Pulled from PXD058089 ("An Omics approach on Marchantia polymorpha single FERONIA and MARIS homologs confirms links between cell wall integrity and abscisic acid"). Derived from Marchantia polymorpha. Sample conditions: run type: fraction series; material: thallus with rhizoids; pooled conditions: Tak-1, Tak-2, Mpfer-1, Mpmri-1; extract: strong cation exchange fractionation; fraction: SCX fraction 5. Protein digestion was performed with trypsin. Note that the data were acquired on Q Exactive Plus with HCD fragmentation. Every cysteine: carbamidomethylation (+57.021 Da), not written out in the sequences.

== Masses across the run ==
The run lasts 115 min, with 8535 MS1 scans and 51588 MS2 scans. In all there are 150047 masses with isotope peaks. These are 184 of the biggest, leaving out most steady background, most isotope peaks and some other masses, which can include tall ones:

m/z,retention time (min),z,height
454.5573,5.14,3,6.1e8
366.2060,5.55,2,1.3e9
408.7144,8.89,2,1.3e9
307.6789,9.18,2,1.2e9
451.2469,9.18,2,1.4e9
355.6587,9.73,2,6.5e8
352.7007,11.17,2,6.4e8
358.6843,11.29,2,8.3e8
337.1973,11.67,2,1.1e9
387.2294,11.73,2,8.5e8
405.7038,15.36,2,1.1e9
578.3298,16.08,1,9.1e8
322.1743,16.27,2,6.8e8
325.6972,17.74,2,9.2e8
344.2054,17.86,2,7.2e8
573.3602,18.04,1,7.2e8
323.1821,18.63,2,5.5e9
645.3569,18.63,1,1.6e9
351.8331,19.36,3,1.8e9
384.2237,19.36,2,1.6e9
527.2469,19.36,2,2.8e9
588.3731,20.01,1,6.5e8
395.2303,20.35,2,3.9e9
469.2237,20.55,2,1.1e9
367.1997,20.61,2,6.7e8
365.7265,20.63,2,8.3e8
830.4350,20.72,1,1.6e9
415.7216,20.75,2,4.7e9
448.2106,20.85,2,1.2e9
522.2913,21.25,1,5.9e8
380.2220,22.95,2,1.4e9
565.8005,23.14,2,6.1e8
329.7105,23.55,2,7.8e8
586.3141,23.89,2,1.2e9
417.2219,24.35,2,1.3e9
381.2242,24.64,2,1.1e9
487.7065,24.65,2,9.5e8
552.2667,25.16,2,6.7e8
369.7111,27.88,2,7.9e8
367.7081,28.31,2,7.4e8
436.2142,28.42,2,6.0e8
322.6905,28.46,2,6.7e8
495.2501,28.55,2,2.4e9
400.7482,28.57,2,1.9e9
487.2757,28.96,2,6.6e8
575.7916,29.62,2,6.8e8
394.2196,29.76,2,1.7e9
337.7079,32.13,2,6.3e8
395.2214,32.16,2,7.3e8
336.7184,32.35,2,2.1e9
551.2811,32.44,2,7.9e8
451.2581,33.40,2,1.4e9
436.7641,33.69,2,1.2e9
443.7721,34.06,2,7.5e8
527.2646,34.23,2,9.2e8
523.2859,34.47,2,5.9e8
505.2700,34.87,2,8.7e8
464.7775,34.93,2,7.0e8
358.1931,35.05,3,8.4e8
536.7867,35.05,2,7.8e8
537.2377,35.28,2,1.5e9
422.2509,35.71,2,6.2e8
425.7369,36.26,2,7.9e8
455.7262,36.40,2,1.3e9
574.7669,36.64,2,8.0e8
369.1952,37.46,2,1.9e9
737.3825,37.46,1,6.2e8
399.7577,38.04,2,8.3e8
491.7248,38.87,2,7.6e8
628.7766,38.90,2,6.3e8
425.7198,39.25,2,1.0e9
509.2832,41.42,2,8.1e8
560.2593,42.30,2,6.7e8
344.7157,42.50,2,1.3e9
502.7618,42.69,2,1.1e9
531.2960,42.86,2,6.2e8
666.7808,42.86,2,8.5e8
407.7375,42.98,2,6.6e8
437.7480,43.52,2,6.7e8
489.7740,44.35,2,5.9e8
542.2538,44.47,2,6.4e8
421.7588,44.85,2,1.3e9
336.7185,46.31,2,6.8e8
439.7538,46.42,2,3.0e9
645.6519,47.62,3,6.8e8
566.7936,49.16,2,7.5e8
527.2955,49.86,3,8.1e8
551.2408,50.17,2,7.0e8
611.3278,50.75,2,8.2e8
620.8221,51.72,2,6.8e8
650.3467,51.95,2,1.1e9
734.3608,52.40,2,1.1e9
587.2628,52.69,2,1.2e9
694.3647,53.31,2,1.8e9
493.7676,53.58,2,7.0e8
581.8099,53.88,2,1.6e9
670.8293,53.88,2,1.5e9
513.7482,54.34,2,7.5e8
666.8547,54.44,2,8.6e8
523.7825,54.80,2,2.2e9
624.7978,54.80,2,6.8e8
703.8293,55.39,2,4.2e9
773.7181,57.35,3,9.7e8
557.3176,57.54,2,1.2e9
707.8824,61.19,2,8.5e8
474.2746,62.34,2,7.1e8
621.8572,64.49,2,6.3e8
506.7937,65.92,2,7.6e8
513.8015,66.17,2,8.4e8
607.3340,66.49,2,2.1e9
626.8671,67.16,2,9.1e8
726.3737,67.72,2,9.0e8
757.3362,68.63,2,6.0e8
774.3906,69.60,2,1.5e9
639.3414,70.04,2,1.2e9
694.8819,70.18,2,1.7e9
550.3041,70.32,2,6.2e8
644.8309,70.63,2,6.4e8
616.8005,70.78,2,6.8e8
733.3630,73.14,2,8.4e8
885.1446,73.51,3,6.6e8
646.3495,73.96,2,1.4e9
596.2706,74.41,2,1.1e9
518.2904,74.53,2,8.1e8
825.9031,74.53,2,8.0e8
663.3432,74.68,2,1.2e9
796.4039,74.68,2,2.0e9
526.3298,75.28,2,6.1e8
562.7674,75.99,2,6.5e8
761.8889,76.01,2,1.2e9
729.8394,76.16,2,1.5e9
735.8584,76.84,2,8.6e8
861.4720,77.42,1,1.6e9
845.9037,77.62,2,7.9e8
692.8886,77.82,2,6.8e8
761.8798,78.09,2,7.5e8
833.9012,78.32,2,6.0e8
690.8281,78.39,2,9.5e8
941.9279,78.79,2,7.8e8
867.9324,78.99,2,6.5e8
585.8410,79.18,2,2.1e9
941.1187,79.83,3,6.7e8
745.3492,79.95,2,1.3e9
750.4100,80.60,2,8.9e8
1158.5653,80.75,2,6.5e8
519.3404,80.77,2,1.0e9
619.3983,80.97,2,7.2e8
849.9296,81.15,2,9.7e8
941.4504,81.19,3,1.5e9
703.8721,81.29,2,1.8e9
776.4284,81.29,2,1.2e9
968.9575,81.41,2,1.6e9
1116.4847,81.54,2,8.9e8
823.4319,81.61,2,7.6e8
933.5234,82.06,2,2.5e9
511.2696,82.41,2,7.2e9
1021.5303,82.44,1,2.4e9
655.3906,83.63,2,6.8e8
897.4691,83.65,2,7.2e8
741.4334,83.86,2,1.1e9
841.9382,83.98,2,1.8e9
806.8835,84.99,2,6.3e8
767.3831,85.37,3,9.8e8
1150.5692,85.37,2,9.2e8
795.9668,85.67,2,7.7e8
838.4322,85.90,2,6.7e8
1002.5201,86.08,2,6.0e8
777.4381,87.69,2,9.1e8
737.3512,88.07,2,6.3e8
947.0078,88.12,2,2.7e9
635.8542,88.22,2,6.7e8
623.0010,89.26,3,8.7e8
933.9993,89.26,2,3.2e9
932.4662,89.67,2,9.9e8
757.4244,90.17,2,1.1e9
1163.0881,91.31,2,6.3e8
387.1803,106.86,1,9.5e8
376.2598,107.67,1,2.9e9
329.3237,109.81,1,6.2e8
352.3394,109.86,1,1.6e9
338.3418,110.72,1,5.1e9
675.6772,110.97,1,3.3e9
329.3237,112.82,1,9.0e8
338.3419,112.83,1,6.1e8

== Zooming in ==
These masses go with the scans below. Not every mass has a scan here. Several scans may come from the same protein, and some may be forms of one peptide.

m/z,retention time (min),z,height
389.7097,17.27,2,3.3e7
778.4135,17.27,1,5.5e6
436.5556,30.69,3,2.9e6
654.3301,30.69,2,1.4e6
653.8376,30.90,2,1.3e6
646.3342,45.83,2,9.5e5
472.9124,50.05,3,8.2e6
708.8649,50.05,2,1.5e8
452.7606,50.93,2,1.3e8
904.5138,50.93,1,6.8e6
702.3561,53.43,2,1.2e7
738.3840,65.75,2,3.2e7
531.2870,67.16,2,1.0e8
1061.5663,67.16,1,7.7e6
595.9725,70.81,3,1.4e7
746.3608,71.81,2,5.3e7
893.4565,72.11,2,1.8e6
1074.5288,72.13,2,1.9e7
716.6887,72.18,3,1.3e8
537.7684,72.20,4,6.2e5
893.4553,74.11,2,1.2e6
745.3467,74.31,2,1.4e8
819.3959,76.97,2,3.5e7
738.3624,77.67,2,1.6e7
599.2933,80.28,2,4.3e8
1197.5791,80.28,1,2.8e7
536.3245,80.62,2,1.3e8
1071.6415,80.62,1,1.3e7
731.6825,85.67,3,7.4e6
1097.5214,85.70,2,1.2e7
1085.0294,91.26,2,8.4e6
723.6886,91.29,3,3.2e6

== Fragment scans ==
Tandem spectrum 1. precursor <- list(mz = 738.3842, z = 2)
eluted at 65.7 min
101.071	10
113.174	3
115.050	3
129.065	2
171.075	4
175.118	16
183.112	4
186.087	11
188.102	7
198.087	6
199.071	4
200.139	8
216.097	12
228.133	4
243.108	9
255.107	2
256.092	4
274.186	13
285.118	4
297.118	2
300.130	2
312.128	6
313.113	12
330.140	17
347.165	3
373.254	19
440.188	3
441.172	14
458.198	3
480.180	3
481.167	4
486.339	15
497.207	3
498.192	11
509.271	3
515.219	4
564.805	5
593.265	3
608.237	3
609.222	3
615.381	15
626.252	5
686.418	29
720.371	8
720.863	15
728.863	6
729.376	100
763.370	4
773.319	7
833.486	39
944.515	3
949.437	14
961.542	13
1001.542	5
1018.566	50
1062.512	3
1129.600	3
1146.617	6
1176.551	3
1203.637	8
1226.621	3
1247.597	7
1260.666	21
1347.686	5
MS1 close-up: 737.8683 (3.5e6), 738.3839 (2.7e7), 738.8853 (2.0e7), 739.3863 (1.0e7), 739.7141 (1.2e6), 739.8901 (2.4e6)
Hits:
- QSGGQGQFAEIVVR 0.99
From: Elongation factor G, chloroplastic (AXG93_4577s1040, A0A176W5Y1)
Peak labels: y(1) at 175.118; y(2) at 274.186; y(3) at 373.254; y(4) at 486.339; y(5) at 615.381; y(6) at 686.418; y(7) at 833.486; y(8) at 961.542; y(9) at 1018.566; y(10) at 1146.617; y(11) at 1203.637; y(12) at 1260.666; y(13) at 1347.686; b(2) at 216.097; b(4) at 330.140; b(5) at 458.198; b(6) at 515.219; y(8)-NH3 at 944.515; y(9)-NH3 at 1001.542; y(10)-NH3 at 1129.600; y(10)-H2O 2+ at 564.805; b(2)-H2O at 198.087; b(2)-NH3 at 199.071; b(3)-H2O at 255.107; b(3)-NH3 at 256.092; b(4)-H2O at 312.128; b(4)-NH3 at 313.113; b(5)-H2O at 440.188; b(5)-NH3 at 441.172; b(6)-H2O at 497.207; b(6)-NH3 at 498.192; b(7)-NH3 at 626.252; b(8)-NH3 at 773.319; a(1) at 101.071; a(2) at 188.102; precursor-H2O 2+ at 729.376; int. GG at 115.050; int. GQ at 186.087; int. GGQ at 243.108; int. GGQG at 300.130

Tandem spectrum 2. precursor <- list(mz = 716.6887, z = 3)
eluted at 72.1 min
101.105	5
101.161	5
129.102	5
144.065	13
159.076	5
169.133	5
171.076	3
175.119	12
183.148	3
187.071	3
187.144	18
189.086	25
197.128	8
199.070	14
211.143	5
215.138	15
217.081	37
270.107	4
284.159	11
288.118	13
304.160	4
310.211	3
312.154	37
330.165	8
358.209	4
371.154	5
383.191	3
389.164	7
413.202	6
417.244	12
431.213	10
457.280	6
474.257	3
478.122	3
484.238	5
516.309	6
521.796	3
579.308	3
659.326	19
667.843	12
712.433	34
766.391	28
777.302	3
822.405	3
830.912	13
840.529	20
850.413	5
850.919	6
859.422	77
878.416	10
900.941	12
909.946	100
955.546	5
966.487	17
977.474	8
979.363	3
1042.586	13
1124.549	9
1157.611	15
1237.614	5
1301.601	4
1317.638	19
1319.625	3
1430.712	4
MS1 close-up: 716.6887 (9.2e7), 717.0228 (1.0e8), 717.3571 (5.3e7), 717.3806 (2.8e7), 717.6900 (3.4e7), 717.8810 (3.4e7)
Hits:
- DTITGETLCDSDKPVVLER 0.99
From: Elongation factor G, chloroplastic (AXG93_4577s1040, A0A176W5Y1)
Peak labels: y(1) at 175.119; y(2) at 304.160; y(3) at 417.244; y(4) at 516.309; y(6) at 712.433; y(7) at 840.529; y(8) at 955.546; y(9) at 1042.586; y(9) 2+ at 521.796; y(10) at 1157.611; y(10) 2+ at 579.308; y(11) at 1317.638; y(11) 2+ at 659.326; y(13) 2+ at 766.391; y(14) 2+ at 830.912; y(15) 2+ at 859.422; y(16) 2+ at 909.946; y(17) 2+ at 966.487; b(2) at 217.081; b(3) at 330.165; b(4) at 431.213; y(14)-NH3 2+ at 822.405; y(15)-H2O 2+ at 850.413; y(16)-H2O 2+ at 900.941; b(2)-H2O at 199.070; b(3)-H2O at 312.154; b(4)-H2O at 413.202; a(2) at 189.086; int. TG at 159.076; int. GE at 187.071; int. TI-CO at 187.144; int. TI at 215.138; int. TGE-H2O at 270.107; int. TGE at 288.118; int. TGET at 389.164; int. CDSD at 478.122; imm(K) at 101.105; y(15)-H2O 2+ M+1 at 850.919
Probably co-isolated: VPLFVGSTEEVEK (2+), giving b(2) at 197.128; b(3) at 310.211; b(4) at 457.280; y(9) at 977.474; y(10) at 1124.549

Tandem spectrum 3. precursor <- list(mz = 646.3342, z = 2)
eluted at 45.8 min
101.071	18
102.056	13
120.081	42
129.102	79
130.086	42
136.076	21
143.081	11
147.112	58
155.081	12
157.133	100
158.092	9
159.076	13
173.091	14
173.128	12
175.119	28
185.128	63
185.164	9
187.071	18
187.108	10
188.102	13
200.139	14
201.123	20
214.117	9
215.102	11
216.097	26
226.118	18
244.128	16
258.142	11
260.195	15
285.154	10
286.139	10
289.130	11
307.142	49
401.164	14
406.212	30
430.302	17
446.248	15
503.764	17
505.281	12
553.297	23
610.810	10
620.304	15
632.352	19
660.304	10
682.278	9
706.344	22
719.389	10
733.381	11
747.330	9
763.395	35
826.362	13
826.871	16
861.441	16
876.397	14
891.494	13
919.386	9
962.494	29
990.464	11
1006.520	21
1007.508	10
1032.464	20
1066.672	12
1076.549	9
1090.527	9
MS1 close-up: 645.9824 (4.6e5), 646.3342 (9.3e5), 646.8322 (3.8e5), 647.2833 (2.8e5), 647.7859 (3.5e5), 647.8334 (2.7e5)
Hits:
- ADVDKMSN(deam)GLIK 0.99
From: Elongation factor G, chloroplastic (AXG93_4577s1040, A0A176W5Y1)
Peak labels: y(1) at 147.112; y(2) at 260.195; y(4) at 430.302; y(6) at 632.352; y(7) at 763.395; y(8) at 891.494; y(8) 2+ at 446.248; y(9) at 1006.520; y(9) 2+ at 503.764; y(10) 2+ at 553.297; y(11) 2+ at 610.810; b(2) at 187.071; b(3) at 286.139; b(4) at 401.164; b(6) at 660.304; b(7) at 747.330; b(9) at 919.386; b(10) at 1032.464; y(1)-H2O at 129.102; y(1)-NH3 at 130.086; a(2) at 159.076; a(3) at 258.142

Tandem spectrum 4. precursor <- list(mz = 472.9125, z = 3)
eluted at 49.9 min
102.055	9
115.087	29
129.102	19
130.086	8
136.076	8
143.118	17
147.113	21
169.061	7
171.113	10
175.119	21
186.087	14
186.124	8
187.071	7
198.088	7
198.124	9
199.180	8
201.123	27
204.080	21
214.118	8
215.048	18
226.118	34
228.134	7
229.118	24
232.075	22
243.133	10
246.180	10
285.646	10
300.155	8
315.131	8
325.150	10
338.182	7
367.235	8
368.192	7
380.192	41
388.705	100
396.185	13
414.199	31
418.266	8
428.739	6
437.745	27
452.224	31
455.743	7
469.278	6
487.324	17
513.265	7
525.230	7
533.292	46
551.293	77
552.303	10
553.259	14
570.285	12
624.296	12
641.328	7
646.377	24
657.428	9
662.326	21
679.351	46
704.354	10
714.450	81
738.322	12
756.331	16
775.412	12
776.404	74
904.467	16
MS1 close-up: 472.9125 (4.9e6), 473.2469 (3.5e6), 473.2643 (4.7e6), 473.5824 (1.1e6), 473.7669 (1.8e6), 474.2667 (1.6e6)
Hits:
- VEANVGAPQVNYR 0.99
From: Elongation factor G, chloroplastic (AXG93_4577s1040, A0A176W5Y1)
Peak labels: y(1) at 175.119; y(2) at 338.182; y(3) at 452.224; y(4) at 551.293; y(5) at 679.351; y(6) at 776.404; y(6) 2+ at 388.705; y(8) at 904.467; b(2) at 229.118; b(3) at 300.155; b(4) at 414.199; b(5) at 513.265; b(6) at 570.285; b(7) at 641.328; y(5)-NH3 at 662.326; y(6)-NH3 2+ at 380.192; b(4)-H2O at 396.185; b(6)-NH3 at 553.259; b(7)-NH3 at 624.296; a(2) at 201.123; int. AN at 186.087; int. NV-CO at 186.124; int. PQ-CO at 198.124; int. NV at 214.118; int. PQ at 226.118; int. QV at 228.134; int. EAN at 315.131; imm(E) at 102.055; imm(Y) at 136.076

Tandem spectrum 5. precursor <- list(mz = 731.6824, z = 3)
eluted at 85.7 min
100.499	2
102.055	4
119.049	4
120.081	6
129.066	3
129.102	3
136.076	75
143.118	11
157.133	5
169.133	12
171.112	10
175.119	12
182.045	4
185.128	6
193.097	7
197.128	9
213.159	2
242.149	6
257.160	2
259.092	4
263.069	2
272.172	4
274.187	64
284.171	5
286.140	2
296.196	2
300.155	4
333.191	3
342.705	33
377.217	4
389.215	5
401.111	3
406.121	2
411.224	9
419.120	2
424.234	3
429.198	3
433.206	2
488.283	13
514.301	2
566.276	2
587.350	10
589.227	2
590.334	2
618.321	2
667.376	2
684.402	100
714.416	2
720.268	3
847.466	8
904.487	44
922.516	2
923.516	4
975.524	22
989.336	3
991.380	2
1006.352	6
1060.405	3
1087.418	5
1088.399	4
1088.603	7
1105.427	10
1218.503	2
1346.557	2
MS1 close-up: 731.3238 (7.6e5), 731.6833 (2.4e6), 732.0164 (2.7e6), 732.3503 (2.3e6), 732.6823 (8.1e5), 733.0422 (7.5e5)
Hits:
- GLEECMNN(deam)GVLAGYPVVDVR 0.65
- GLEECMN(deam)NGVLAGYPVVDVR 0.30
The doubt is over which residue is modified.
From: Elongation factor G, chloroplastic (AXG93_4577s1040, A0A176W5Y1)
Peak labels (top candidate): y(1) at 175.119; y(2) at 274.187; y(3) at 389.215; y(4) at 488.283; y(5) at 587.350; y(6) at 684.402; y(6) 2+ at 342.705; y(7) at 847.466; y(7) 2+ at 424.234; y(8) at 904.487; y(9) at 975.524; y(10) at 1088.603; b(2) at 171.112; b(3) at 300.155; b(4) at 429.198; b(5) at 589.227; b(6) at 720.268; b(9) at 1006.352; b(10) at 1105.427; b(11) at 1218.503; b(13) at 1346.557; y(2)-NH3 at 257.160; y(6)-NH3 at 667.376; b(9)-NH3 at 989.336; b(10)-H2O at 1087.418; b(10)-NH3 at 1088.399; a(2) at 143.118; int. AG at 129.066; int. LA-CO at 157.133; int. PV-CO at 169.133; int. LA at 185.128; int. PV at 197.128; int. VL at 213.159; int. LAG at 242.149; int. EE at 259.092; int. PVV at 296.196; int. EEC-H2O at 401.111; int. CMN at 406.121; int. PVVD at 411.224; int. EEC at 419.120; imm(E) at 102.055; imm(Y) at 136.076

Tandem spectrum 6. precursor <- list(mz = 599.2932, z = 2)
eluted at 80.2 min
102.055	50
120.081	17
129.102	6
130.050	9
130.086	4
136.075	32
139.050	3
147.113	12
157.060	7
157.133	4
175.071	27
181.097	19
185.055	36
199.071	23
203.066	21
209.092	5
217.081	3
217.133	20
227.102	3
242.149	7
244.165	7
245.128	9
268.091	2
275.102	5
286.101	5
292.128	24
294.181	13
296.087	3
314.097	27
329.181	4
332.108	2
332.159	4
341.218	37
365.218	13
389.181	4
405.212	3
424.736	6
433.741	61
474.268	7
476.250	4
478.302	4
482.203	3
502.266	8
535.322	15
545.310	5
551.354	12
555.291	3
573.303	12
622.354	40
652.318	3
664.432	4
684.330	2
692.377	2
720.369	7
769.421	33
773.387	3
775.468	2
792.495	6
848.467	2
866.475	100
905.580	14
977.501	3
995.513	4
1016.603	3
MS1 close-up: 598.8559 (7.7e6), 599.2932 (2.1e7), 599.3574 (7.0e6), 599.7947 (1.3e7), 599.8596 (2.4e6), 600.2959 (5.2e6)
Hits:
- DSEPFSGLAFK 0.99
From: Elongation factor G, chloroplastic (AXG93_4577s1040, A0A176W5Y1)
Peak labels: y(1) at 147.113; y(2) at 294.181; y(3) at 365.218; y(4) at 478.302; y(5) at 535.322; y(6) at 622.354; y(7) at 769.421; y(8) at 866.475; y(8) 2+ at 433.741; y(9) at 995.513; b(2) at 203.066; b(3) at 332.108; y(1)-H2O at 129.102; y(1)-NH3 at 130.086; y(8)-H2O at 848.467; y(8)-H2O 2+ at 424.736; y(9)-H2O at 977.501; b(2)-H2O at 185.055; b(3)-H2O at 314.097; a(2) at 175.071; int. SE-H2O at 199.071; int. EP-H2O at 209.092; int. SE at 217.081; int. PF-CO at 217.133; int. EP at 227.102; int. GLA at 242.149; int. PF at 245.128; int. SGLA at 329.181; int. PFS at 332.159; int. PFSG at 389.181; int. PFSGL at 502.266; int. PFSGLA at 573.303; imm(E) at 102.055; imm(F) at 120.081
Probably co-isolated: YQIQIPLPPK (2+), giving y(2) at 244.165; b(2) at 292.128; y(3) at 341.218; b(3) at 405.212; y(5) at 551.354; y(7) at 792.495; y(8) at 905.580

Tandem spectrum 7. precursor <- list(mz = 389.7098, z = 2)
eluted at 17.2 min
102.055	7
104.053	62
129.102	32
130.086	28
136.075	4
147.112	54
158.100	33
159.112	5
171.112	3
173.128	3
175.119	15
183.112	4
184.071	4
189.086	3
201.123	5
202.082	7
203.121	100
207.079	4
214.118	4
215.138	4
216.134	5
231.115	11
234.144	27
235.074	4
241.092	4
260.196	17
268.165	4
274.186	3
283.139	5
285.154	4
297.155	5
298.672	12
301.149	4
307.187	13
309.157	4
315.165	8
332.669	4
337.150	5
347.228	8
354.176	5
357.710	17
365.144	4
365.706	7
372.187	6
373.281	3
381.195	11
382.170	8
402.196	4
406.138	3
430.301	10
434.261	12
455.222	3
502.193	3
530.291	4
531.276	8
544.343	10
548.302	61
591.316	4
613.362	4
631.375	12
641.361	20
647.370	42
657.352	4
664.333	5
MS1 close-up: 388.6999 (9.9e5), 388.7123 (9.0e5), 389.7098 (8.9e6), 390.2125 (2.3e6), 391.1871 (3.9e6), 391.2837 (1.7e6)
Compared with scan 3, the neutral mass is about 513.25 Da lighter. Shared peaks include scan 3's y(1), y(2) and y(4). Shifted by that mass: that scan's b(9) to 406.138 (b(4) here).
Hits:
- M(ox)SNGLIK 0.98
From: Elongation factor G, chloroplastic (AXG93_4577s1040, A0A176W5Y1)
Peak labels: y(1) at 147.112; y(2) at 260.196; y(3) at 373.281; y(4) at 430.301; y(5) at 544.343; y(6) at 631.375; b(2) at 235.074; b(4) at 406.138; y(1)-H2O at 129.102; y(1)-NH3 at 130.086; y(6)-H2O at 613.362; y(6)-H2O 2+ at 307.187; b(5)-CH4SO at 455.222; b(5)-NH3 at 502.193; a(2) at 207.079; precursor-CH4SO 2+ at 357.710; precursor-NH3 2+ at 381.195; int. NGL at 285.154; int. SNGL at 372.187; imm(M) at 104.053
Probably co-isolated: MVNSLSK (2+), giving b(2) at 231.115; y(2) at 234.144; y(3) at 347.228; y(4) at 434.261; y(5) at 548.302; y(6) at 647.370

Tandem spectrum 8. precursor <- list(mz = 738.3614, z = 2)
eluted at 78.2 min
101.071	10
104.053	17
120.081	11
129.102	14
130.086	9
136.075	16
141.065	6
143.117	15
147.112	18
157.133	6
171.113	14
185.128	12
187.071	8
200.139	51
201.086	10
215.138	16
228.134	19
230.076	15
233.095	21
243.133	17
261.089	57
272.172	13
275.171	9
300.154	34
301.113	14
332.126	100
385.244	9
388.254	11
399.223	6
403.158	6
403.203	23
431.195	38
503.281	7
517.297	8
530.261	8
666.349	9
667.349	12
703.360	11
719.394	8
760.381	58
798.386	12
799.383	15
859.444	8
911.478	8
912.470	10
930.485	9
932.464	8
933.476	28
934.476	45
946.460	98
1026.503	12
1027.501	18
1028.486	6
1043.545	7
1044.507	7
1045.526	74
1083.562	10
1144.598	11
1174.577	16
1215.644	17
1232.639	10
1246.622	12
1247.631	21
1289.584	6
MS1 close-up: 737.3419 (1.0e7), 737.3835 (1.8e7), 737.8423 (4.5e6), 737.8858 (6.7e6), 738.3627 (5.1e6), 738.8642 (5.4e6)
Hits:
- MEAVVWGGEELGAK 0.99
From: Elongation factor G, chloroplastic (AXG93_4577s1040, A0A176W5Y1)
Peak labels: y(1) at 147.112; y(3) at 275.171; y(4) at 388.254; y(5) at 517.297; y(7) at 703.360; y(8) at 760.381; y(9) at 946.460; y(10) at 1045.526; y(11) at 1144.598; y(12) at 1215.644; b(2) at 261.089; b(3) at 332.126; b(4) at 431.195; b(5) at 530.261; y(1)-H2O at 129.102; y(1)-NH3 at 130.086; y(2)-H2O at 200.139; a(2) at 233.095; a(4) at 403.203; int. AV-CO at 143.117; int. AV at 171.113; int. GE at 187.071; int. EA at 201.086; int. EL-CO at 215.138; int. EL at 243.133; int. EAV at 300.154; int. EAVV at 399.223; imm(M) at 104.053

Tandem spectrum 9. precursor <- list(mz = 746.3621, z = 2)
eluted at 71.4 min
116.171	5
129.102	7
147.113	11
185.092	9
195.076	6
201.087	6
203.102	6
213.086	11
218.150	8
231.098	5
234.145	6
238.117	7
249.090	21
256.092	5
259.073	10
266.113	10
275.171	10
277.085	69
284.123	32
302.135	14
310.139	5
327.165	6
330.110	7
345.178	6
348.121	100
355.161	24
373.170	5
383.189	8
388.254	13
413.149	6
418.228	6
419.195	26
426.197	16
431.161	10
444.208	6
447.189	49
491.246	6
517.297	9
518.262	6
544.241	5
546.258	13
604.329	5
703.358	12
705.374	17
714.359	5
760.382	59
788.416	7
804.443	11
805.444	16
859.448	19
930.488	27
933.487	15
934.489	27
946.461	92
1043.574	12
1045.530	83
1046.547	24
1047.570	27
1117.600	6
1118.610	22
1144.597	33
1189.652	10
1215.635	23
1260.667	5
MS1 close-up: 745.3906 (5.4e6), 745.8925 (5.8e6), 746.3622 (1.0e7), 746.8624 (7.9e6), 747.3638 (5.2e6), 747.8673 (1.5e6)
Against scan 8, the neutral mass is about 16.00 Da heavier. Shared peaks include that scan's y(4), y(5), y(7), y(8), y(9), y(10), y(11) and y(12). Shifted by that mass: that scan's b(2) to 277.085, b(3) to 348.121, b(4) to 447.189, b(5) to 546.258.
Hits:
- M(ox)EAVVWGGEELGAK 0.99
From: Elongation factor G, chloroplastic (AXG93_4577s1040, A0A176W5Y1)
Peak labels: y(1) at 147.113; y(2) at 218.150; y(3) at 275.171; y(4) at 388.254; y(5) at 517.297; y(7) at 703.358; y(8) at 760.382; y(9) at 946.461; y(10) at 1045.530; y(11) at 1144.597; y(12) at 1215.635; b(2) at 277.085; b(3) at 348.121; b(4) at 447.189; b(5) at 546.258; y(1)-H2O at 129.102; b(2)-CH4SO at 213.086; b(2)-H2O at 259.073; b(3)-CH4SO at 284.123; b(3)-H2O at 330.110; b(4)-CH4SO at 383.189; a(2) at 249.090; a(4) at 419.195; a(5) at 518.262; precursor-CH4SO 2+ at 714.359; int. EA at 201.087
Probably co-isolated: ETAAALEVTLQESK (2+), giving b(2) at 231.098; y(2) at 234.145; b(3) at 302.135; b(4) at 373.170; b(5) at 444.208; y(4) at 491.246; y(5) at 604.329; y(6) at 705.374; y(7) at 804.443; y(8) at 933.487; y(10) at 1117.600

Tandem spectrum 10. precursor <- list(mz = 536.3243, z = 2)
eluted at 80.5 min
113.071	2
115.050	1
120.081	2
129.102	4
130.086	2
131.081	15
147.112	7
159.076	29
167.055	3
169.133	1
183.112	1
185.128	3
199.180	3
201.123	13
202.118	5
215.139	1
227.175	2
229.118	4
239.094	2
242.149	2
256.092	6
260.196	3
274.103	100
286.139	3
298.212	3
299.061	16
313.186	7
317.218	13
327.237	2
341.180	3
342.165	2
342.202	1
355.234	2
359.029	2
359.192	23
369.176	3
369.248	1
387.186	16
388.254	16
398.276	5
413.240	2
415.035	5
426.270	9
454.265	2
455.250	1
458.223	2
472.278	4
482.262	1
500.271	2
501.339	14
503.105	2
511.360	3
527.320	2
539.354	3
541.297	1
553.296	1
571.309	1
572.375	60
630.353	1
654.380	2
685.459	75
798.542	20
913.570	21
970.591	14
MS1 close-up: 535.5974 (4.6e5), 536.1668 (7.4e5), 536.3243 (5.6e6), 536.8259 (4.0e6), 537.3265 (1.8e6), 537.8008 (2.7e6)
Hits:
- TGDIIALAGLK 0.99
From: Elongation factor G, chloroplastic (AXG93_4577s1040, A0A176W5Y1)
Peak labels: y(1) at 147.112; y(2) at 260.196; y(3) at 317.218; y(4) at 388.254; y(5) at 501.339; y(6) at 572.375; y(7) at 685.459; y(8) at 798.542; y(9) at 913.570; y(10) at 970.591; b(2) at 159.076; b(3) at 274.103; b(4) at 387.186; b(5) at 500.271; b(6) at 571.309; y(1)-H2O at 129.102; y(1)-NH3 at 130.086; b(3)-H2O at 256.092; b(4)-H2O at 369.176; b(5)-H2O at 482.262; b(6)-H2O at 553.296; a(2) at 131.081; a(4) at 359.192; a(5) at 472.278; precursor-H2O 2+ at 527.320; int. IA at 185.128; int. II-CO at 199.180; int. DI-CO at 201.123; int. II at 227.175; int. DI at 229.118; int. LAG at 242.149; int. GDI at 286.139; int. IIA at 298.212; int. ALAG at 313.186; int. DII at 342.202; int. LAGL at 355.234; int. IALA at 369.248; int. DIIA at 413.240

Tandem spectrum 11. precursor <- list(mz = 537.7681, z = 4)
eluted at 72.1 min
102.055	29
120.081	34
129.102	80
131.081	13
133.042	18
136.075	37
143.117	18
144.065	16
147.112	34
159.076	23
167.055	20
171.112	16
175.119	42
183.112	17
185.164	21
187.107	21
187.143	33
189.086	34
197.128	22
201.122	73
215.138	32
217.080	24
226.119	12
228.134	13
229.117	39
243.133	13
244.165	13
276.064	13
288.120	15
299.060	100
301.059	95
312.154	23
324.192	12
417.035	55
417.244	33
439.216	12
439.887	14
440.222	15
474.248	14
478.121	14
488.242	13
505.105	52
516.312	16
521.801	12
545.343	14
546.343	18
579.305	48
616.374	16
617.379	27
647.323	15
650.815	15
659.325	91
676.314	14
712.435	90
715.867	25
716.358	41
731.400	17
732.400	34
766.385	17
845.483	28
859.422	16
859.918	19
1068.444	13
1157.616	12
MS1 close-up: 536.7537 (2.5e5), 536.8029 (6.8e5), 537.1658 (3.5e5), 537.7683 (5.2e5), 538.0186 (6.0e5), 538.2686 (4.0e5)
The same neutral mass as scan 2, at another charge and at about the same time. Shared peaks include scan 2's y(4), y(6), y(9) 2+, y(10), y(10) 2+, y(11) 2+, y(13) 2+ and y(15) 2+.
Hits:
- DTITGETLCDSDKPVVLER 0.99
From: Elongation factor G, chloroplastic (AXG93_4577s1040, A0A176W5Y1)
Peak labels: y(1) at 175.119; y(3) at 417.244; y(4) at 516.312; y(6) at 712.435; y(9) 2+ at 521.801; y(10) at 1157.616; y(10) 2+ at 579.305; y(11) 2+ at 659.325; y(11) 3+ at 439.887; y(12) 2+ at 715.867; y(13) 2+ at 766.385; y(15) 2+ at 859.422; b(2) at 217.080; b(5) at 488.242; y(11)-NH3 2+ at 650.815; b(3)-H2O at 312.154; a(2) at 189.086; int. TGE at 288.120; int. CDSD at 478.121; imm(E) at 102.055; imm(C(cam)) at 133.042; y(11) 3+ M+1 at 440.222; y(15) 2+ M+1 at 859.918

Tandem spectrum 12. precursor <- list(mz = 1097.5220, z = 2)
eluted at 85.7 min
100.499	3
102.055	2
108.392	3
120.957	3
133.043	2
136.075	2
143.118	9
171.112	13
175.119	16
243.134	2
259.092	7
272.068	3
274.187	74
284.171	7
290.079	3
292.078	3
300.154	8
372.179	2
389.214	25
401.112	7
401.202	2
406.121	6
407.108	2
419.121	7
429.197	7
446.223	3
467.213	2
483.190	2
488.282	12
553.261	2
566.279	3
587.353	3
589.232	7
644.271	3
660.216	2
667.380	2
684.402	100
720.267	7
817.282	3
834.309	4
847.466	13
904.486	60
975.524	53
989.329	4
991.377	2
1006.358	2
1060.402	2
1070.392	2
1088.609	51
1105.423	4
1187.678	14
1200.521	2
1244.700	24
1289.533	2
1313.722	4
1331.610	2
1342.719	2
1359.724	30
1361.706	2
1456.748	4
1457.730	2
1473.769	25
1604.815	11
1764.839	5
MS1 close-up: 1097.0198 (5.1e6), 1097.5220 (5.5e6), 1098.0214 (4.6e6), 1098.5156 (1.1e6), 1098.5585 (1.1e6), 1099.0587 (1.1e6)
Hits:
- GLEECMNN(deam)GVLAGYPVVDVR as its M+1 isotope 0.90
From: Elongation factor G, chloroplastic (AXG93_4577s1040, A0A176W5Y1)
Peak labels: y(1) at 175.119; y(2) at 274.187; y(3) at 389.214; y(4) at 488.282; y(5) at 587.353; y(6) at 684.402; y(7) at 847.466; y(8) at 904.486; y(9) at 975.524; y(10) at 1088.609; y(11) at 1187.678; y(12) at 1244.700; y(13) at 1359.724; y(14) at 1473.769; y(15) at 1604.815; y(16) at 1764.839; b(2) at 171.112; b(3) at 300.154; b(4) at 429.197; b(5) at 589.232; b(6) at 720.267; b(7) at 834.309; b(9) at 1006.358; b(10) at 1105.423; y(6)-NH3 at 667.380; y(14)-NH3 at 1456.748; b(7)-NH3 at 817.282; b(9)-NH3 at 989.329; a(2) at 143.118; a(4) at 401.202; int. LE at 243.134; int. EE at 259.092; int. EC-H2O at 272.068; int. EC at 290.079; int. CM at 292.078; int. LEE at 372.179; int. EEC-H2O at 401.112; int. CMN at 406.121; int. EEC at 419.121; imm(E) at 102.055; imm(C(cam)) at 133.043; imm(Y) at 136.075

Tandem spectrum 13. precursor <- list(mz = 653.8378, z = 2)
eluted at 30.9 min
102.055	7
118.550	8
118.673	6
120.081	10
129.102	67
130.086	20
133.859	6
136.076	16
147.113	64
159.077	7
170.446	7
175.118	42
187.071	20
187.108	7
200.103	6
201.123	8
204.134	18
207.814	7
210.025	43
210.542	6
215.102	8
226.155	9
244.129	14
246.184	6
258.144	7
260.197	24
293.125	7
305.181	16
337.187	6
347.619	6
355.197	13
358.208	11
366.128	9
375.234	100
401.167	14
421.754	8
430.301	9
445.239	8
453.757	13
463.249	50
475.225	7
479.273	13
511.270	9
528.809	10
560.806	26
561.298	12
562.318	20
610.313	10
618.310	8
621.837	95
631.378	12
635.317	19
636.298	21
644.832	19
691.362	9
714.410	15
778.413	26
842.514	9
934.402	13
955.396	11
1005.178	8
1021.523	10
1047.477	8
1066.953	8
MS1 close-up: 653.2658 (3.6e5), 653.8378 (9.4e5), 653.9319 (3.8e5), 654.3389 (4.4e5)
Against scan 7, the neutral mass is about 528.26 Da heavier. Shared peaks include that scan's y(1), y(2), y(4) and y(6).
Hits:
- ADVDKM(ox)SNGLIK 0.99
From: Elongation factor G, chloroplastic (AXG93_4577s1040, A0A176W5Y1)
Peak labels: y(1) at 147.113; y(2) at 260.197; y(4) at 430.301; y(6) at 631.378; y(7) at 778.413; y(8) 2+ at 453.757; y(9) 2+ at 511.270; y(10) 2+ at 560.806; b(2) at 187.071; b(4) at 401.167; b(10) at 1047.477; y(1)-H2O at 129.102; y(1)-NH3 at 130.086; y(7)-CH4SO at 714.410; y(8)-CH4SO at 842.514; y(8)-NH3 2+ at 445.239; y(9)-CH4SO 2+ at 479.273; y(10)-CH4SO 2+ at 528.809; a(2) at 159.077; a(3) at 258.144; precursor-CH4SO 2+ at 621.837; precursor-H2O 2+ at 644.832

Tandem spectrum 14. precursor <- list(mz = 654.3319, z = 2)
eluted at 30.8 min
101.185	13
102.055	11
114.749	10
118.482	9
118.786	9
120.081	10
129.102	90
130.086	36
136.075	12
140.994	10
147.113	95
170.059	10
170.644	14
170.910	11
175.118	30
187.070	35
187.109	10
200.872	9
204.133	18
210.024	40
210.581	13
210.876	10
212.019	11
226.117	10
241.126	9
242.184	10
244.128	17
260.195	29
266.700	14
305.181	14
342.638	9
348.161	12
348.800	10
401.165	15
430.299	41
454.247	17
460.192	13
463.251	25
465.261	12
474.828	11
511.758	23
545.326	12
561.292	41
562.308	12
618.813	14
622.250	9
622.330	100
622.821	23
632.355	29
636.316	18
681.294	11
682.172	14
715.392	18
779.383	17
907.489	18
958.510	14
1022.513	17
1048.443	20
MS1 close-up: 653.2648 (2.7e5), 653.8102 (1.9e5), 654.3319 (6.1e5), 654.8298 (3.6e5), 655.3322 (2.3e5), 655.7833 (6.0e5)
Against scan 13, this peptide measures about 0.99 Da heavier. Recurring here: scan 13's b(2), b(4), y(1), y(2) and y(4). Moved by the same mass, divided by the ion's charge: that scan's b(10) to 1048.443, y(6) to 632.355, y(7) to 779.383, y(8) 2+ to 454.247, y(9) 2+ to 511.758.
Hits:
- ADVDKM(ox)SN(deam)GLIK 0.99
From: Elongation factor G, chloroplastic (AXG93_4577s1040, A0A176W5Y1)
Peak labels: y(1) at 147.113; y(2) at 260.195; y(4) at 430.299; y(5) at 545.326; y(6) at 632.355; y(7) at 779.383; y(8) at 907.489; y(8) 2+ at 454.247; y(9) at 1022.513; y(9) 2+ at 511.758; y(10) 2+ at 561.292; y(11) 2+ at 618.813; b(2) at 187.070; b(4) at 401.165; b(10) at 1048.443; y(1)-H2O at 129.102; y(1)-NH3 at 130.086; y(2)-H2O at 242.184; y(7)-CH4SO at 715.392; y(9)-CH4SO at 958.510; precursor-CH4SO 2+ at 622.330

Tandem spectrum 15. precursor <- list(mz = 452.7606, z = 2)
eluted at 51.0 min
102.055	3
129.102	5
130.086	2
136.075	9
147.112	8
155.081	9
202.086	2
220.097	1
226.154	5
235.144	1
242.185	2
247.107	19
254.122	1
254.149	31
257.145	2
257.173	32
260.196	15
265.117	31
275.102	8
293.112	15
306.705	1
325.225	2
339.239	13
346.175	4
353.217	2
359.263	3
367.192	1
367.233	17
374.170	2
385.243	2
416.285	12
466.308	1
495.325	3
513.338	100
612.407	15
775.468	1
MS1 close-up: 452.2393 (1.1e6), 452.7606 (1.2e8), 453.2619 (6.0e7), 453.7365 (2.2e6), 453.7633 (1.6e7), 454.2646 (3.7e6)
Hits:
- EYVPGVIK 0.99
From: Elongation factor G, chloroplastic (AXG93_4577s1040, A0A176W5Y1)
Peak labels: y(1) at 147.112; y(2) at 260.196; y(3) at 359.263; y(4) at 416.285; y(5) at 513.338; y(5) 2+ at 257.173; y(6) at 612.407; y(6) 2+ at 306.705; y(7) at 775.468; b(2) at 293.112; y(1)-H2O at 129.102; y(1)-NH3 at 130.086; y(2)-H2O at 242.185; b(2)-H2O at 275.102; b(3)-H2O at 374.170; a(1) at 102.055; a(2) at 265.117; int. PG at 155.081; int. VPG at 254.149; int. VPGV at 353.217; int. PGVI at 367.233; imm(Y) at 136.075

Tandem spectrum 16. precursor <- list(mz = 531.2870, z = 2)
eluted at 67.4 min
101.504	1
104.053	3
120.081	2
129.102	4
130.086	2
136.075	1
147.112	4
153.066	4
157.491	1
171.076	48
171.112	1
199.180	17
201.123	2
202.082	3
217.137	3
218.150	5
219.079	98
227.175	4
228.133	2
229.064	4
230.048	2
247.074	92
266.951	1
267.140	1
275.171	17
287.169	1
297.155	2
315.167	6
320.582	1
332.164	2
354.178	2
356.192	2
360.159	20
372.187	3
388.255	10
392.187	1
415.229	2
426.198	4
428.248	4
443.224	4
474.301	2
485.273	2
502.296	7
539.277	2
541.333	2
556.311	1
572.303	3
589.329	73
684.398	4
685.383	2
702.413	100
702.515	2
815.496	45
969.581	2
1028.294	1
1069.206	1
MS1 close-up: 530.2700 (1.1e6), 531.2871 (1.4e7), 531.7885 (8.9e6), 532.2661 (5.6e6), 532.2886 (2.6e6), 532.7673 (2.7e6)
Hits:
- DMIISNLGAK 0.99
From: Elongation factor G, chloroplastic (AXG93_4577s1040, A0A176W5Y1)
Peak labels: y(1) at 147.112; y(2) at 218.150; y(3) at 275.171; y(4) at 388.255; y(5) at 502.296; y(6) at 589.329; y(7) at 702.413; y(8) at 815.496; b(2) at 247.074; b(3) at 360.159; y(1)-H2O at 129.102; y(1)-NH3 at 130.086; y(2)-NH3 at 201.123; y(5)-NH3 at 485.273; y(6)-NH3 at 572.303; y(7)-H2O at 684.398; y(7)-NH3 at 685.383; b(2)-H2O at 229.064; a(2) at 219.079; a(3) at 332.164; int. LG at 171.112; int. II-CO at 199.180; int. SN at 202.082; int. II at 227.175; int. NL at 228.133; int. ISN-H2O at 297.155; int. ISN at 315.167; int. NLGA at 356.192; int. SNLG at 372.187; int. IISN at 428.248; imm(M) at 104.053

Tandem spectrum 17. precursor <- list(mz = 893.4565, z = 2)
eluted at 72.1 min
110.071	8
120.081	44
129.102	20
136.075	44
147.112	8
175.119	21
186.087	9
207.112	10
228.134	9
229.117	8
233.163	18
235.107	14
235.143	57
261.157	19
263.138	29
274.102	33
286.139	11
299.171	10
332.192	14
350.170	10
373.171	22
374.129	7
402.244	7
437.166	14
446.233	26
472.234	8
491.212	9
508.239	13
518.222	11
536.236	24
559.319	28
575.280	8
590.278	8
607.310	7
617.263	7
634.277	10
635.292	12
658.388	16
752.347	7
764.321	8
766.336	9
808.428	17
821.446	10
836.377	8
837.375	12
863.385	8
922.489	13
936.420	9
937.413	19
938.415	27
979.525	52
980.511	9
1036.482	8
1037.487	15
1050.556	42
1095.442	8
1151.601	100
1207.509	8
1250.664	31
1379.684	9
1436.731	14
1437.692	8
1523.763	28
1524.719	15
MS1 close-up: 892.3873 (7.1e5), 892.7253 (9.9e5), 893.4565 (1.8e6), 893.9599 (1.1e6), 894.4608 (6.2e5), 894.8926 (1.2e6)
Hits:
- VYSGEVTAGTYVLNANK 0.99
From: Elongation factor G, chloroplastic (AXG93_4577s1040, A0A176W5Y1)
Peak labels: y(1) at 147.112; y(2) at 261.157; y(3) at 332.192; y(4) at 446.233; y(5) at 559.319; y(6) at 658.388; y(7) at 821.446; y(8) at 922.489; y(9) at 979.525; y(10) at 1050.556; y(11) at 1151.601; y(12) at 1250.664; y(14) at 1436.731; y(15) at 1523.763; b(2) at 263.138; b(3) at 350.170; b(5) at 536.236; b(6) at 635.292; y(1)-H2O at 129.102; b(5)-H2O at 518.222; b(14)-NH3 at 1437.692; a(2) at 235.143; a(5) at 508.239; a(6) at 607.310; int. NA at 186.087; int. LN at 228.134; int. EV at 229.117; int. SGE at 274.102; int. GEV at 286.139; int. LNA at 299.171; int. SGEV at 373.171; int. YSGE at 437.166; imm(Y) at 136.075

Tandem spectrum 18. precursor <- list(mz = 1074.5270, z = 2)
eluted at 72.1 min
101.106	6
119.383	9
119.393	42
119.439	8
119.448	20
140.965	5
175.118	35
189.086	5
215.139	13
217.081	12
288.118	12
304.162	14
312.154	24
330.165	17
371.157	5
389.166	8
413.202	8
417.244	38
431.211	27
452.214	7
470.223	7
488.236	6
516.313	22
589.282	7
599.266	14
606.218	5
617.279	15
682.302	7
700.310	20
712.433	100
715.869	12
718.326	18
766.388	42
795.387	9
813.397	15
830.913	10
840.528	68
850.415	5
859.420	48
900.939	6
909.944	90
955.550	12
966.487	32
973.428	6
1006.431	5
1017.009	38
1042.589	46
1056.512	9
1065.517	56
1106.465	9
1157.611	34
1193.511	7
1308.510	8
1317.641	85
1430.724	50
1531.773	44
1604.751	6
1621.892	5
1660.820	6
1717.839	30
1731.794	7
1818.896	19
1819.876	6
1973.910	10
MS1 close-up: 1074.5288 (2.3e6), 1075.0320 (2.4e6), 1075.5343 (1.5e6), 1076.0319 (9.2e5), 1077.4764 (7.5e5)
Same neutral mass as scan 11, in a different charge state and at about the same time. Recurring here: scan 11's y(1), y(3), y(4), y(6), y(10), y(12) 2+, y(13) 2+ and y(15) 2+.
Hits:
- DTITGETLCDSDKPVVLER 0.99
From: Elongation factor G, chloroplastic (AXG93_4577s1040, A0A176W5Y1)
Peak labels: y(1) at 175.118; y(2) at 304.162; y(3) at 417.244; y(4) at 516.313; y(6) at 712.433; y(7) at 840.528; y(8) at 955.550; y(9) at 1042.589; y(10) at 1157.611; y(11) at 1317.641; y(12) at 1430.724; y(12) 2+ at 715.869; y(13) at 1531.773; y(13) 2+ at 766.388; y(14) at 1660.820; y(14) 2+ at 830.913; y(15) at 1717.839; y(15) 2+ at 859.420; y(16) at 1818.896; y(16) 2+ at 909.944; y(17) 2+ at 966.487; y(18) 2+ at 1017.009; b(2) at 217.081; b(3) at 330.165; b(4) at 431.211; b(5) at 488.236; b(6) at 617.279; b(7) at 718.326; b(10) at 1106.465; b(11) at 1193.511; b(12) at 1308.510; b(16) at 1731.794; b(18) at 1973.910; y(15)-H2O 2+ at 850.415; y(16)-H2O 2+ at 900.939; b(3)-H2O at 312.154; b(4)-H2O at 413.202; b(5)-H2O at 470.223; b(6)-H2O at 599.266; b(7)-H2O at 700.310; b(8)-H2O at 813.397; b(9)-H2O at 973.428; a(2) at 189.086; a(6) at 589.282; precursor-H2O 2+ at 1065.517; int. TI at 215.139; int. TGE at 288.118; int. TGET at 389.166; imm(K) at 101.106

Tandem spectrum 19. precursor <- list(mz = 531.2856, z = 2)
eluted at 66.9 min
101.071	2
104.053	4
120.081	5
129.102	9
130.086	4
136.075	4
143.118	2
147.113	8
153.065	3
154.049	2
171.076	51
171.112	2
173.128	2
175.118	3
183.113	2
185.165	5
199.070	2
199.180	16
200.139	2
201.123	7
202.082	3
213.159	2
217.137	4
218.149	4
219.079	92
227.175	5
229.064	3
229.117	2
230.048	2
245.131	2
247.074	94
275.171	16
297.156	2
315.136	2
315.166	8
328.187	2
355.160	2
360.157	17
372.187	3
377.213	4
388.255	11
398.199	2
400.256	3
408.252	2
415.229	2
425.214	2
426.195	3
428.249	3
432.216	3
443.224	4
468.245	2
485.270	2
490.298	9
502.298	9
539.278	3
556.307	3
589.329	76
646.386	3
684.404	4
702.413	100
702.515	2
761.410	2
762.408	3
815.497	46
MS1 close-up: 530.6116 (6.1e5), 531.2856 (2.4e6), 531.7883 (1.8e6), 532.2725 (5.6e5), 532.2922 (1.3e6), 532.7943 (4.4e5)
The same precursor as scan 16. Shared peaks include that scan's y(1), y(2), y(3), y(4), y(5), y(6), y(7) and y(8).
Hits:
- DMIISNLGAK 0.99
From: Elongation factor G, chloroplastic (AXG93_4577s1040, A0A176W5Y1)
Peak labels: y(1) at 147.113; y(2) at 218.149; y(3) at 275.171; y(4) at 388.255; y(5) at 502.298; y(6) at 589.329; y(7) at 702.413; y(8) at 815.497; y(8) 2+ at 408.252; b(2) at 247.074; b(3) at 360.157; y(1)-H2O at 129.102; y(1)-NH3 at 130.086; y(2)-H2O at 200.139; y(2)-NH3 at 201.123; y(5)-NH3 at 485.270; y(7)-H2O at 684.404; b(2)-H2O at 229.064; a(2) at 219.079; int. LG-CO at 143.118; int. LG at 171.112; int. II-CO at 199.180; int. SN at 202.082; int. MI-CO at 217.137; int. II at 227.175; int. MI at 245.131; int. ISN-H2O at 297.156; int. ISN at 315.166; int. SNLG at 372.187; int. IISN at 428.249; imm(M) at 104.053

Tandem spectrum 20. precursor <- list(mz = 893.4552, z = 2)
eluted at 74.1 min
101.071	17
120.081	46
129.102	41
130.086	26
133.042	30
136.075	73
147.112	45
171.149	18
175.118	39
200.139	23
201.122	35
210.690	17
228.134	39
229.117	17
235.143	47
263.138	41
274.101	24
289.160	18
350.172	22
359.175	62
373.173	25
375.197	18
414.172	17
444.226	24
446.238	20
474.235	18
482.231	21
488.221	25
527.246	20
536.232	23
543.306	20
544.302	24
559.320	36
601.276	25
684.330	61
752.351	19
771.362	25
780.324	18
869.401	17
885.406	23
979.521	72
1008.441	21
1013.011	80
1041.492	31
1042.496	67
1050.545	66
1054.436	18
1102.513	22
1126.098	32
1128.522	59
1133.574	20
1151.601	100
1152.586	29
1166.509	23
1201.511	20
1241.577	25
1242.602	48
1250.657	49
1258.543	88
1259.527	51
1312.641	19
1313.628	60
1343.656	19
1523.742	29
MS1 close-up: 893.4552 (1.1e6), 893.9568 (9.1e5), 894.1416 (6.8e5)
The same precursor as scan 17, but 2 min later. Recurring here: that scan's y(1), y(4), y(5), y(9), y(10), y(11), y(12) and y(15).
Hits:
- VYSGEVTAGTYVLNANK 0.99
From: Elongation factor G, chloroplastic (AXG93_4577s1040, A0A176W5Y1)
Peak labels: y(1) at 147.112; y(4) at 446.238; y(5) at 559.320; y(9) at 979.521; y(10) at 1050.545; y(11) at 1151.601; y(12) at 1250.657; y(15) at 1523.742; b(2) at 263.138; b(3) at 350.172; b(5) at 536.232; b(11) at 1128.522; y(1)-H2O at 129.102; y(1)-NH3 at 130.086; y(11)-H2O at 1133.574; a(2) at 235.143; int. SGE at 274.101; int. SGEV at 373.173; imm(Y) at 136.075

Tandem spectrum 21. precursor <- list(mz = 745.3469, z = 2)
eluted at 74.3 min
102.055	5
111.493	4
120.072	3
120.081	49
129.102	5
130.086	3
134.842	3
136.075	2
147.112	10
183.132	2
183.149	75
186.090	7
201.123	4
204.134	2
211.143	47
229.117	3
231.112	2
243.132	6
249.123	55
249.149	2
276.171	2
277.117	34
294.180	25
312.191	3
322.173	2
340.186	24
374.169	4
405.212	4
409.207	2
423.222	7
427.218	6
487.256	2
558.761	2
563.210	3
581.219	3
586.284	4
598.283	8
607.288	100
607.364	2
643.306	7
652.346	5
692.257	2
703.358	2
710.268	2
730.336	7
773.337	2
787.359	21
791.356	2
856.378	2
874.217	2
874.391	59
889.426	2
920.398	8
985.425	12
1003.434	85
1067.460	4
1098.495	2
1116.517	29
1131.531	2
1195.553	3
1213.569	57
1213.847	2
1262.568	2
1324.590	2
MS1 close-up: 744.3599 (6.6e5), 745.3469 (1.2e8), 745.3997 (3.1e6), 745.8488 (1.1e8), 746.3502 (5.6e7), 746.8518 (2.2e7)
Hits:
- FEPLESGSGYEFK 0.99
From: Elongation factor G, chloroplastic (AXG93_4577s1040, A0A176W5Y1)
Peak labels: y(1) at 147.112; y(2) at 294.180; y(3) at 423.222; y(4) at 586.284; y(5) at 643.306; y(6) at 730.336; y(7) at 787.359; y(8) at 874.391; y(9) at 1003.434; y(10) at 1116.517; y(10) 2+ at 558.761; y(11) at 1213.569; y(11) 2+ at 607.288; b(2) at 277.117; b(3) at 374.169; b(4) at 487.256; b(10) at 1067.460; y(1)-H2O at 129.102; y(1)-NH3 at 130.086; y(2)-H2O at 276.171; y(3)-H2O at 405.212; y(8)-H2O at 856.378; y(9)-H2O at 985.425; y(11)-H2O at 1195.553; y(12)-H2O at 1324.590; b(5)-H2O at 598.283; a(2) at 249.123; int. PL-CO at 183.149; int. PL at 211.143; int. LE at 243.132; int. EPL-H2O at 322.173; int. EPL at 340.186; int. PLES at 427.218; imm(E) at 102.055; imm(F) at 120.081; imm(Y) at 136.075

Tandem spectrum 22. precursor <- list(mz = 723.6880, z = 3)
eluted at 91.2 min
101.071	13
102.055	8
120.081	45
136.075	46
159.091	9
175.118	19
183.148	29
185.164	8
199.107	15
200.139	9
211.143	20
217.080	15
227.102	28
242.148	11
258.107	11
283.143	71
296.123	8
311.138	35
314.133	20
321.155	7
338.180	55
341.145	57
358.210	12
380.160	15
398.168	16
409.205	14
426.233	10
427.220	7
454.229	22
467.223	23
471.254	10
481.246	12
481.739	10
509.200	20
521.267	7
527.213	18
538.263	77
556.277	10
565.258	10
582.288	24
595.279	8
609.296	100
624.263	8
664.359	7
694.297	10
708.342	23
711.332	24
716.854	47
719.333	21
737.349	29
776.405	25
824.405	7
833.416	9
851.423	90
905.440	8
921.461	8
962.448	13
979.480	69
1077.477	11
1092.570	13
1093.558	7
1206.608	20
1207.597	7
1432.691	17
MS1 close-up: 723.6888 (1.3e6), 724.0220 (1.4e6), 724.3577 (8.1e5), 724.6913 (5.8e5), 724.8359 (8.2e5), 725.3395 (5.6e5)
Hits:
- FYSEPIPENLQELAAEYR 0.99
From: Elongation factor G, chloroplastic (AXG93_4577s1040, A0A176W5Y1)
Peak labels: y(1) at 175.118; y(2) at 338.180; y(3) at 467.223; y(4) at 538.263; y(5) at 609.296; y(7) at 851.423; y(8) at 979.480; y(9) at 1092.570; y(10) at 1206.608; y(12) at 1432.691; y(12) 2+ at 716.854; b(2) at 311.138; b(3) at 398.168; b(4) at 527.213; b(5) at 624.263; b(6) at 737.349; b(9) at 1077.477; y(2)-NH3 at 321.155; y(7)-H2O at 833.416; y(8)-NH3 at 962.448; y(12)-NH3 2+ at 708.342; b(3)-H2O at 380.160; b(4)-H2O at 509.200; b(6)-H2O at 719.333; a(2) at 283.143; int. PI-CO at 183.148; int. EP-CO at 199.107; int. PI at 211.143; int. SE at 217.080; int. EP at 227.102; int. LQ at 242.148; int. QE at 258.107; int. SEP-H2O at 296.123; int. SEP at 314.133; int. PEN at 341.145; int. SEPI at 427.220; int. IPEN at 454.229; int. PENLQ at 582.288; int. PIPENL at 664.359; int. PENLQE at 711.332; imm(Q) at 101.071; imm(E) at 102.055; imm(F) at 120.081; imm(Y) at 136.075

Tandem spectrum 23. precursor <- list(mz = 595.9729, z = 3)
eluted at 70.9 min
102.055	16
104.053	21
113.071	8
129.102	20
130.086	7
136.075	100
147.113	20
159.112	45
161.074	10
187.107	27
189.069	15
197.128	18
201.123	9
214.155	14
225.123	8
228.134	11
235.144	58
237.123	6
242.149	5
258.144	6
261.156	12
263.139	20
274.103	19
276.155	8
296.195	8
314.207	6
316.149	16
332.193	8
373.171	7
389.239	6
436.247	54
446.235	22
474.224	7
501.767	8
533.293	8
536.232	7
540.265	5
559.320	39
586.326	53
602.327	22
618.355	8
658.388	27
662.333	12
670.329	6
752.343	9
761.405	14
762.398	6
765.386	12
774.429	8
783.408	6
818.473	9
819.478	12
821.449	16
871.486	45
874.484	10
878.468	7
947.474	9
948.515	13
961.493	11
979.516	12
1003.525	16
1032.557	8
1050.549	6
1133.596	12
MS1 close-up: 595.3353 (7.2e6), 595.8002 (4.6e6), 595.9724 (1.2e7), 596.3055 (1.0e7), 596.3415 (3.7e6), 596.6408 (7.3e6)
Same neutral mass as scan 20, at another charge, but 3 min earlier. Shared peaks include scan 20's b(2), b(5), y(1), y(4), y(5), y(9) and y(10).
Hits:
- VYSGEVTAGTYVLNANK 0.99
From: Elongation factor G, chloroplastic (AXG93_4577s1040, A0A176W5Y1)
Peak labels: y(1) at 147.113; y(2) at 261.156; y(3) at 332.193; y(4) at 446.235; y(5) at 559.320; y(6) at 658.388; y(7) at 821.449; y(9) at 979.516; y(10) at 1050.549; b(2) at 263.139; b(5) at 536.232; y(1)-H2O at 129.102; y(1)-NH3 at 130.086; y(10)-H2O at 1032.557; y(11)-H2O at 1133.596; a(2) at 235.144; int. SGE at 274.103; int. SGEV at 373.171; imm(E) at 102.055; imm(Y) at 136.075
Probably co-isolated: LSILYPATTGR (2+), giving b(2) at 201.123; b(3) at 314.207; y(6) at 602.327; y(7) at 765.386; y(8) at 878.468

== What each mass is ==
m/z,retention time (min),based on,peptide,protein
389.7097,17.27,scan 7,M(ox)SNGLIK,"Elongation factor G, chloroplastic (A0A176W5Y1)"
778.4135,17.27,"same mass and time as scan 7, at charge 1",M(ox)SNGLIK,"Elongation factor G, chloroplastic (A0A176W5Y1)"
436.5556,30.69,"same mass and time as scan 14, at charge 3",ADVDKM(ox)SN(deam)GLIK,"Elongation factor G, chloroplastic (A0A176W5Y1)"
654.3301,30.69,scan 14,ADVDKM(ox)SN(deam)GLIK,"Elongation factor G, chloroplastic (A0A176W5Y1)"
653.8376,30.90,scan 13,ADVDKM(ox)SNGLIK,"Elongation factor G, chloroplastic (A0A176W5Y1)"
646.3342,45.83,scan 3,ADVDKMSN(deam)GLIK,"Elongation factor G, chloroplastic (A0A176W5Y1)"
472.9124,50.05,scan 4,VEANVGAPQVNYR,"Elongation factor G, chloroplastic (A0A176W5Y1)"
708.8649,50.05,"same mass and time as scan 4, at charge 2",VEANVGAPQVNYR,"Elongation factor G, chloroplastic (A0A176W5Y1)"
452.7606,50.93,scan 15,EYVPGVIK,"Elongation factor G, chloroplastic (A0A176W5Y1)"
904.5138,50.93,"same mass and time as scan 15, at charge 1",EYVPGVIK,"Elongation factor G, chloroplastic (A0A176W5Y1)"
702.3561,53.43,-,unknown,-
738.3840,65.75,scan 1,QSGGQGQFAEIVVR,"Elongation factor G, chloroplastic (A0A176W5Y1)"
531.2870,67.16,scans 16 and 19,DMIISNLGAK,"Elongation factor G, chloroplastic (A0A176W5Y1)"
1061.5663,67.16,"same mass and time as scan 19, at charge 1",DMIISNLGAK,"Elongation factor G, chloroplastic (A0A176W5Y1)"
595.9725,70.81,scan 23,VYSGEVTAGTYVLNANK,"Elongation factor G, chloroplastic (A0A176W5Y1)"
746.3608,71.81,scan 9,M(ox)EAVVWGGEELGAK,"Elongation factor G, chloroplastic (A0A176W5Y1)"
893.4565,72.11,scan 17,VYSGEVTAGTYVLNANK,"Elongation factor G, chloroplastic (A0A176W5Y1)"
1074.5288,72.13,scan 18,DTITGETLCDSDKPVVLER,"Elongation factor G, chloroplastic (A0A176W5Y1)"
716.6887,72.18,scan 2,DTITGETLCDSDKPVVLER,"Elongation factor G, chloroplastic (A0A176W5Y1)"
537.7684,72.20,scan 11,DTITGETLCDSDKPVVLER,"Elongation factor G, chloroplastic (A0A176W5Y1)"
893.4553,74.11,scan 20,VYSGEVTAGTYVLNANK,"Elongation factor G, chloroplastic (A0A176W5Y1)"
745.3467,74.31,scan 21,FEPLESGSGYEFK,"Elongation factor G, chloroplastic (A0A176W5Y1)"
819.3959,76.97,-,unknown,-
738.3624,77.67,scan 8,MEAVVWGGEELGAK,"Elongation factor G, chloroplastic (A0A176W5Y1)"
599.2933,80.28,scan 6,DSEPFSGLAFK,"Elongation factor G, chloroplastic (A0A176W5Y1)"
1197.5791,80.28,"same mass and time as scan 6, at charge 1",DSEPFSGLAFK,"Elongation factor G, chloroplastic (A0A176W5Y1)"
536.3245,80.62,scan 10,TGDIIALAGLK,"Elongation factor G, chloroplastic (A0A176W5Y1)"
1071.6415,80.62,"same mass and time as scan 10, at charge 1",TGDIIALAGLK,"Elongation factor G, chloroplastic (A0A176W5Y1)"
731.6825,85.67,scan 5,GLEECMNN(deam)GVLAGYPVVDVR (site uncertain),"Elongation factor G, chloroplastic (A0A176W5Y1)"
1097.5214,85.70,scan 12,GLEECMNN(deam)GVLAGYPVVDVR as its M+1 isotope,"Elongation factor G, chloroplastic (A0A176W5Y1)"
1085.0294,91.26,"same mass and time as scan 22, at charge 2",FYSEPIPENLQELAAEYR,"Elongation factor G, chloroplastic (A0A176W5Y1)"
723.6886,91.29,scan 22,FYSEPIPENLQELAAEYR,"Elongation factor G, chloroplastic (A0A176W5Y1)"

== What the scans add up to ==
- Scans 1, 2, 3, 4, 5, 6, 7, 8, 9, 10, 11, 12, 13, 14, 15, 16, 17, 18, 19, 20, 21, 22 and 23: 14 peptides of Elongation factor G, chloroplastic (AXG93_4577s1040, A0A176W5Y1). These scans cover residues 241-250, 273-304, 398-408, 423-439, 464-493, 511-522, 564-576, 592-618 and 629-656 of its 790 residues.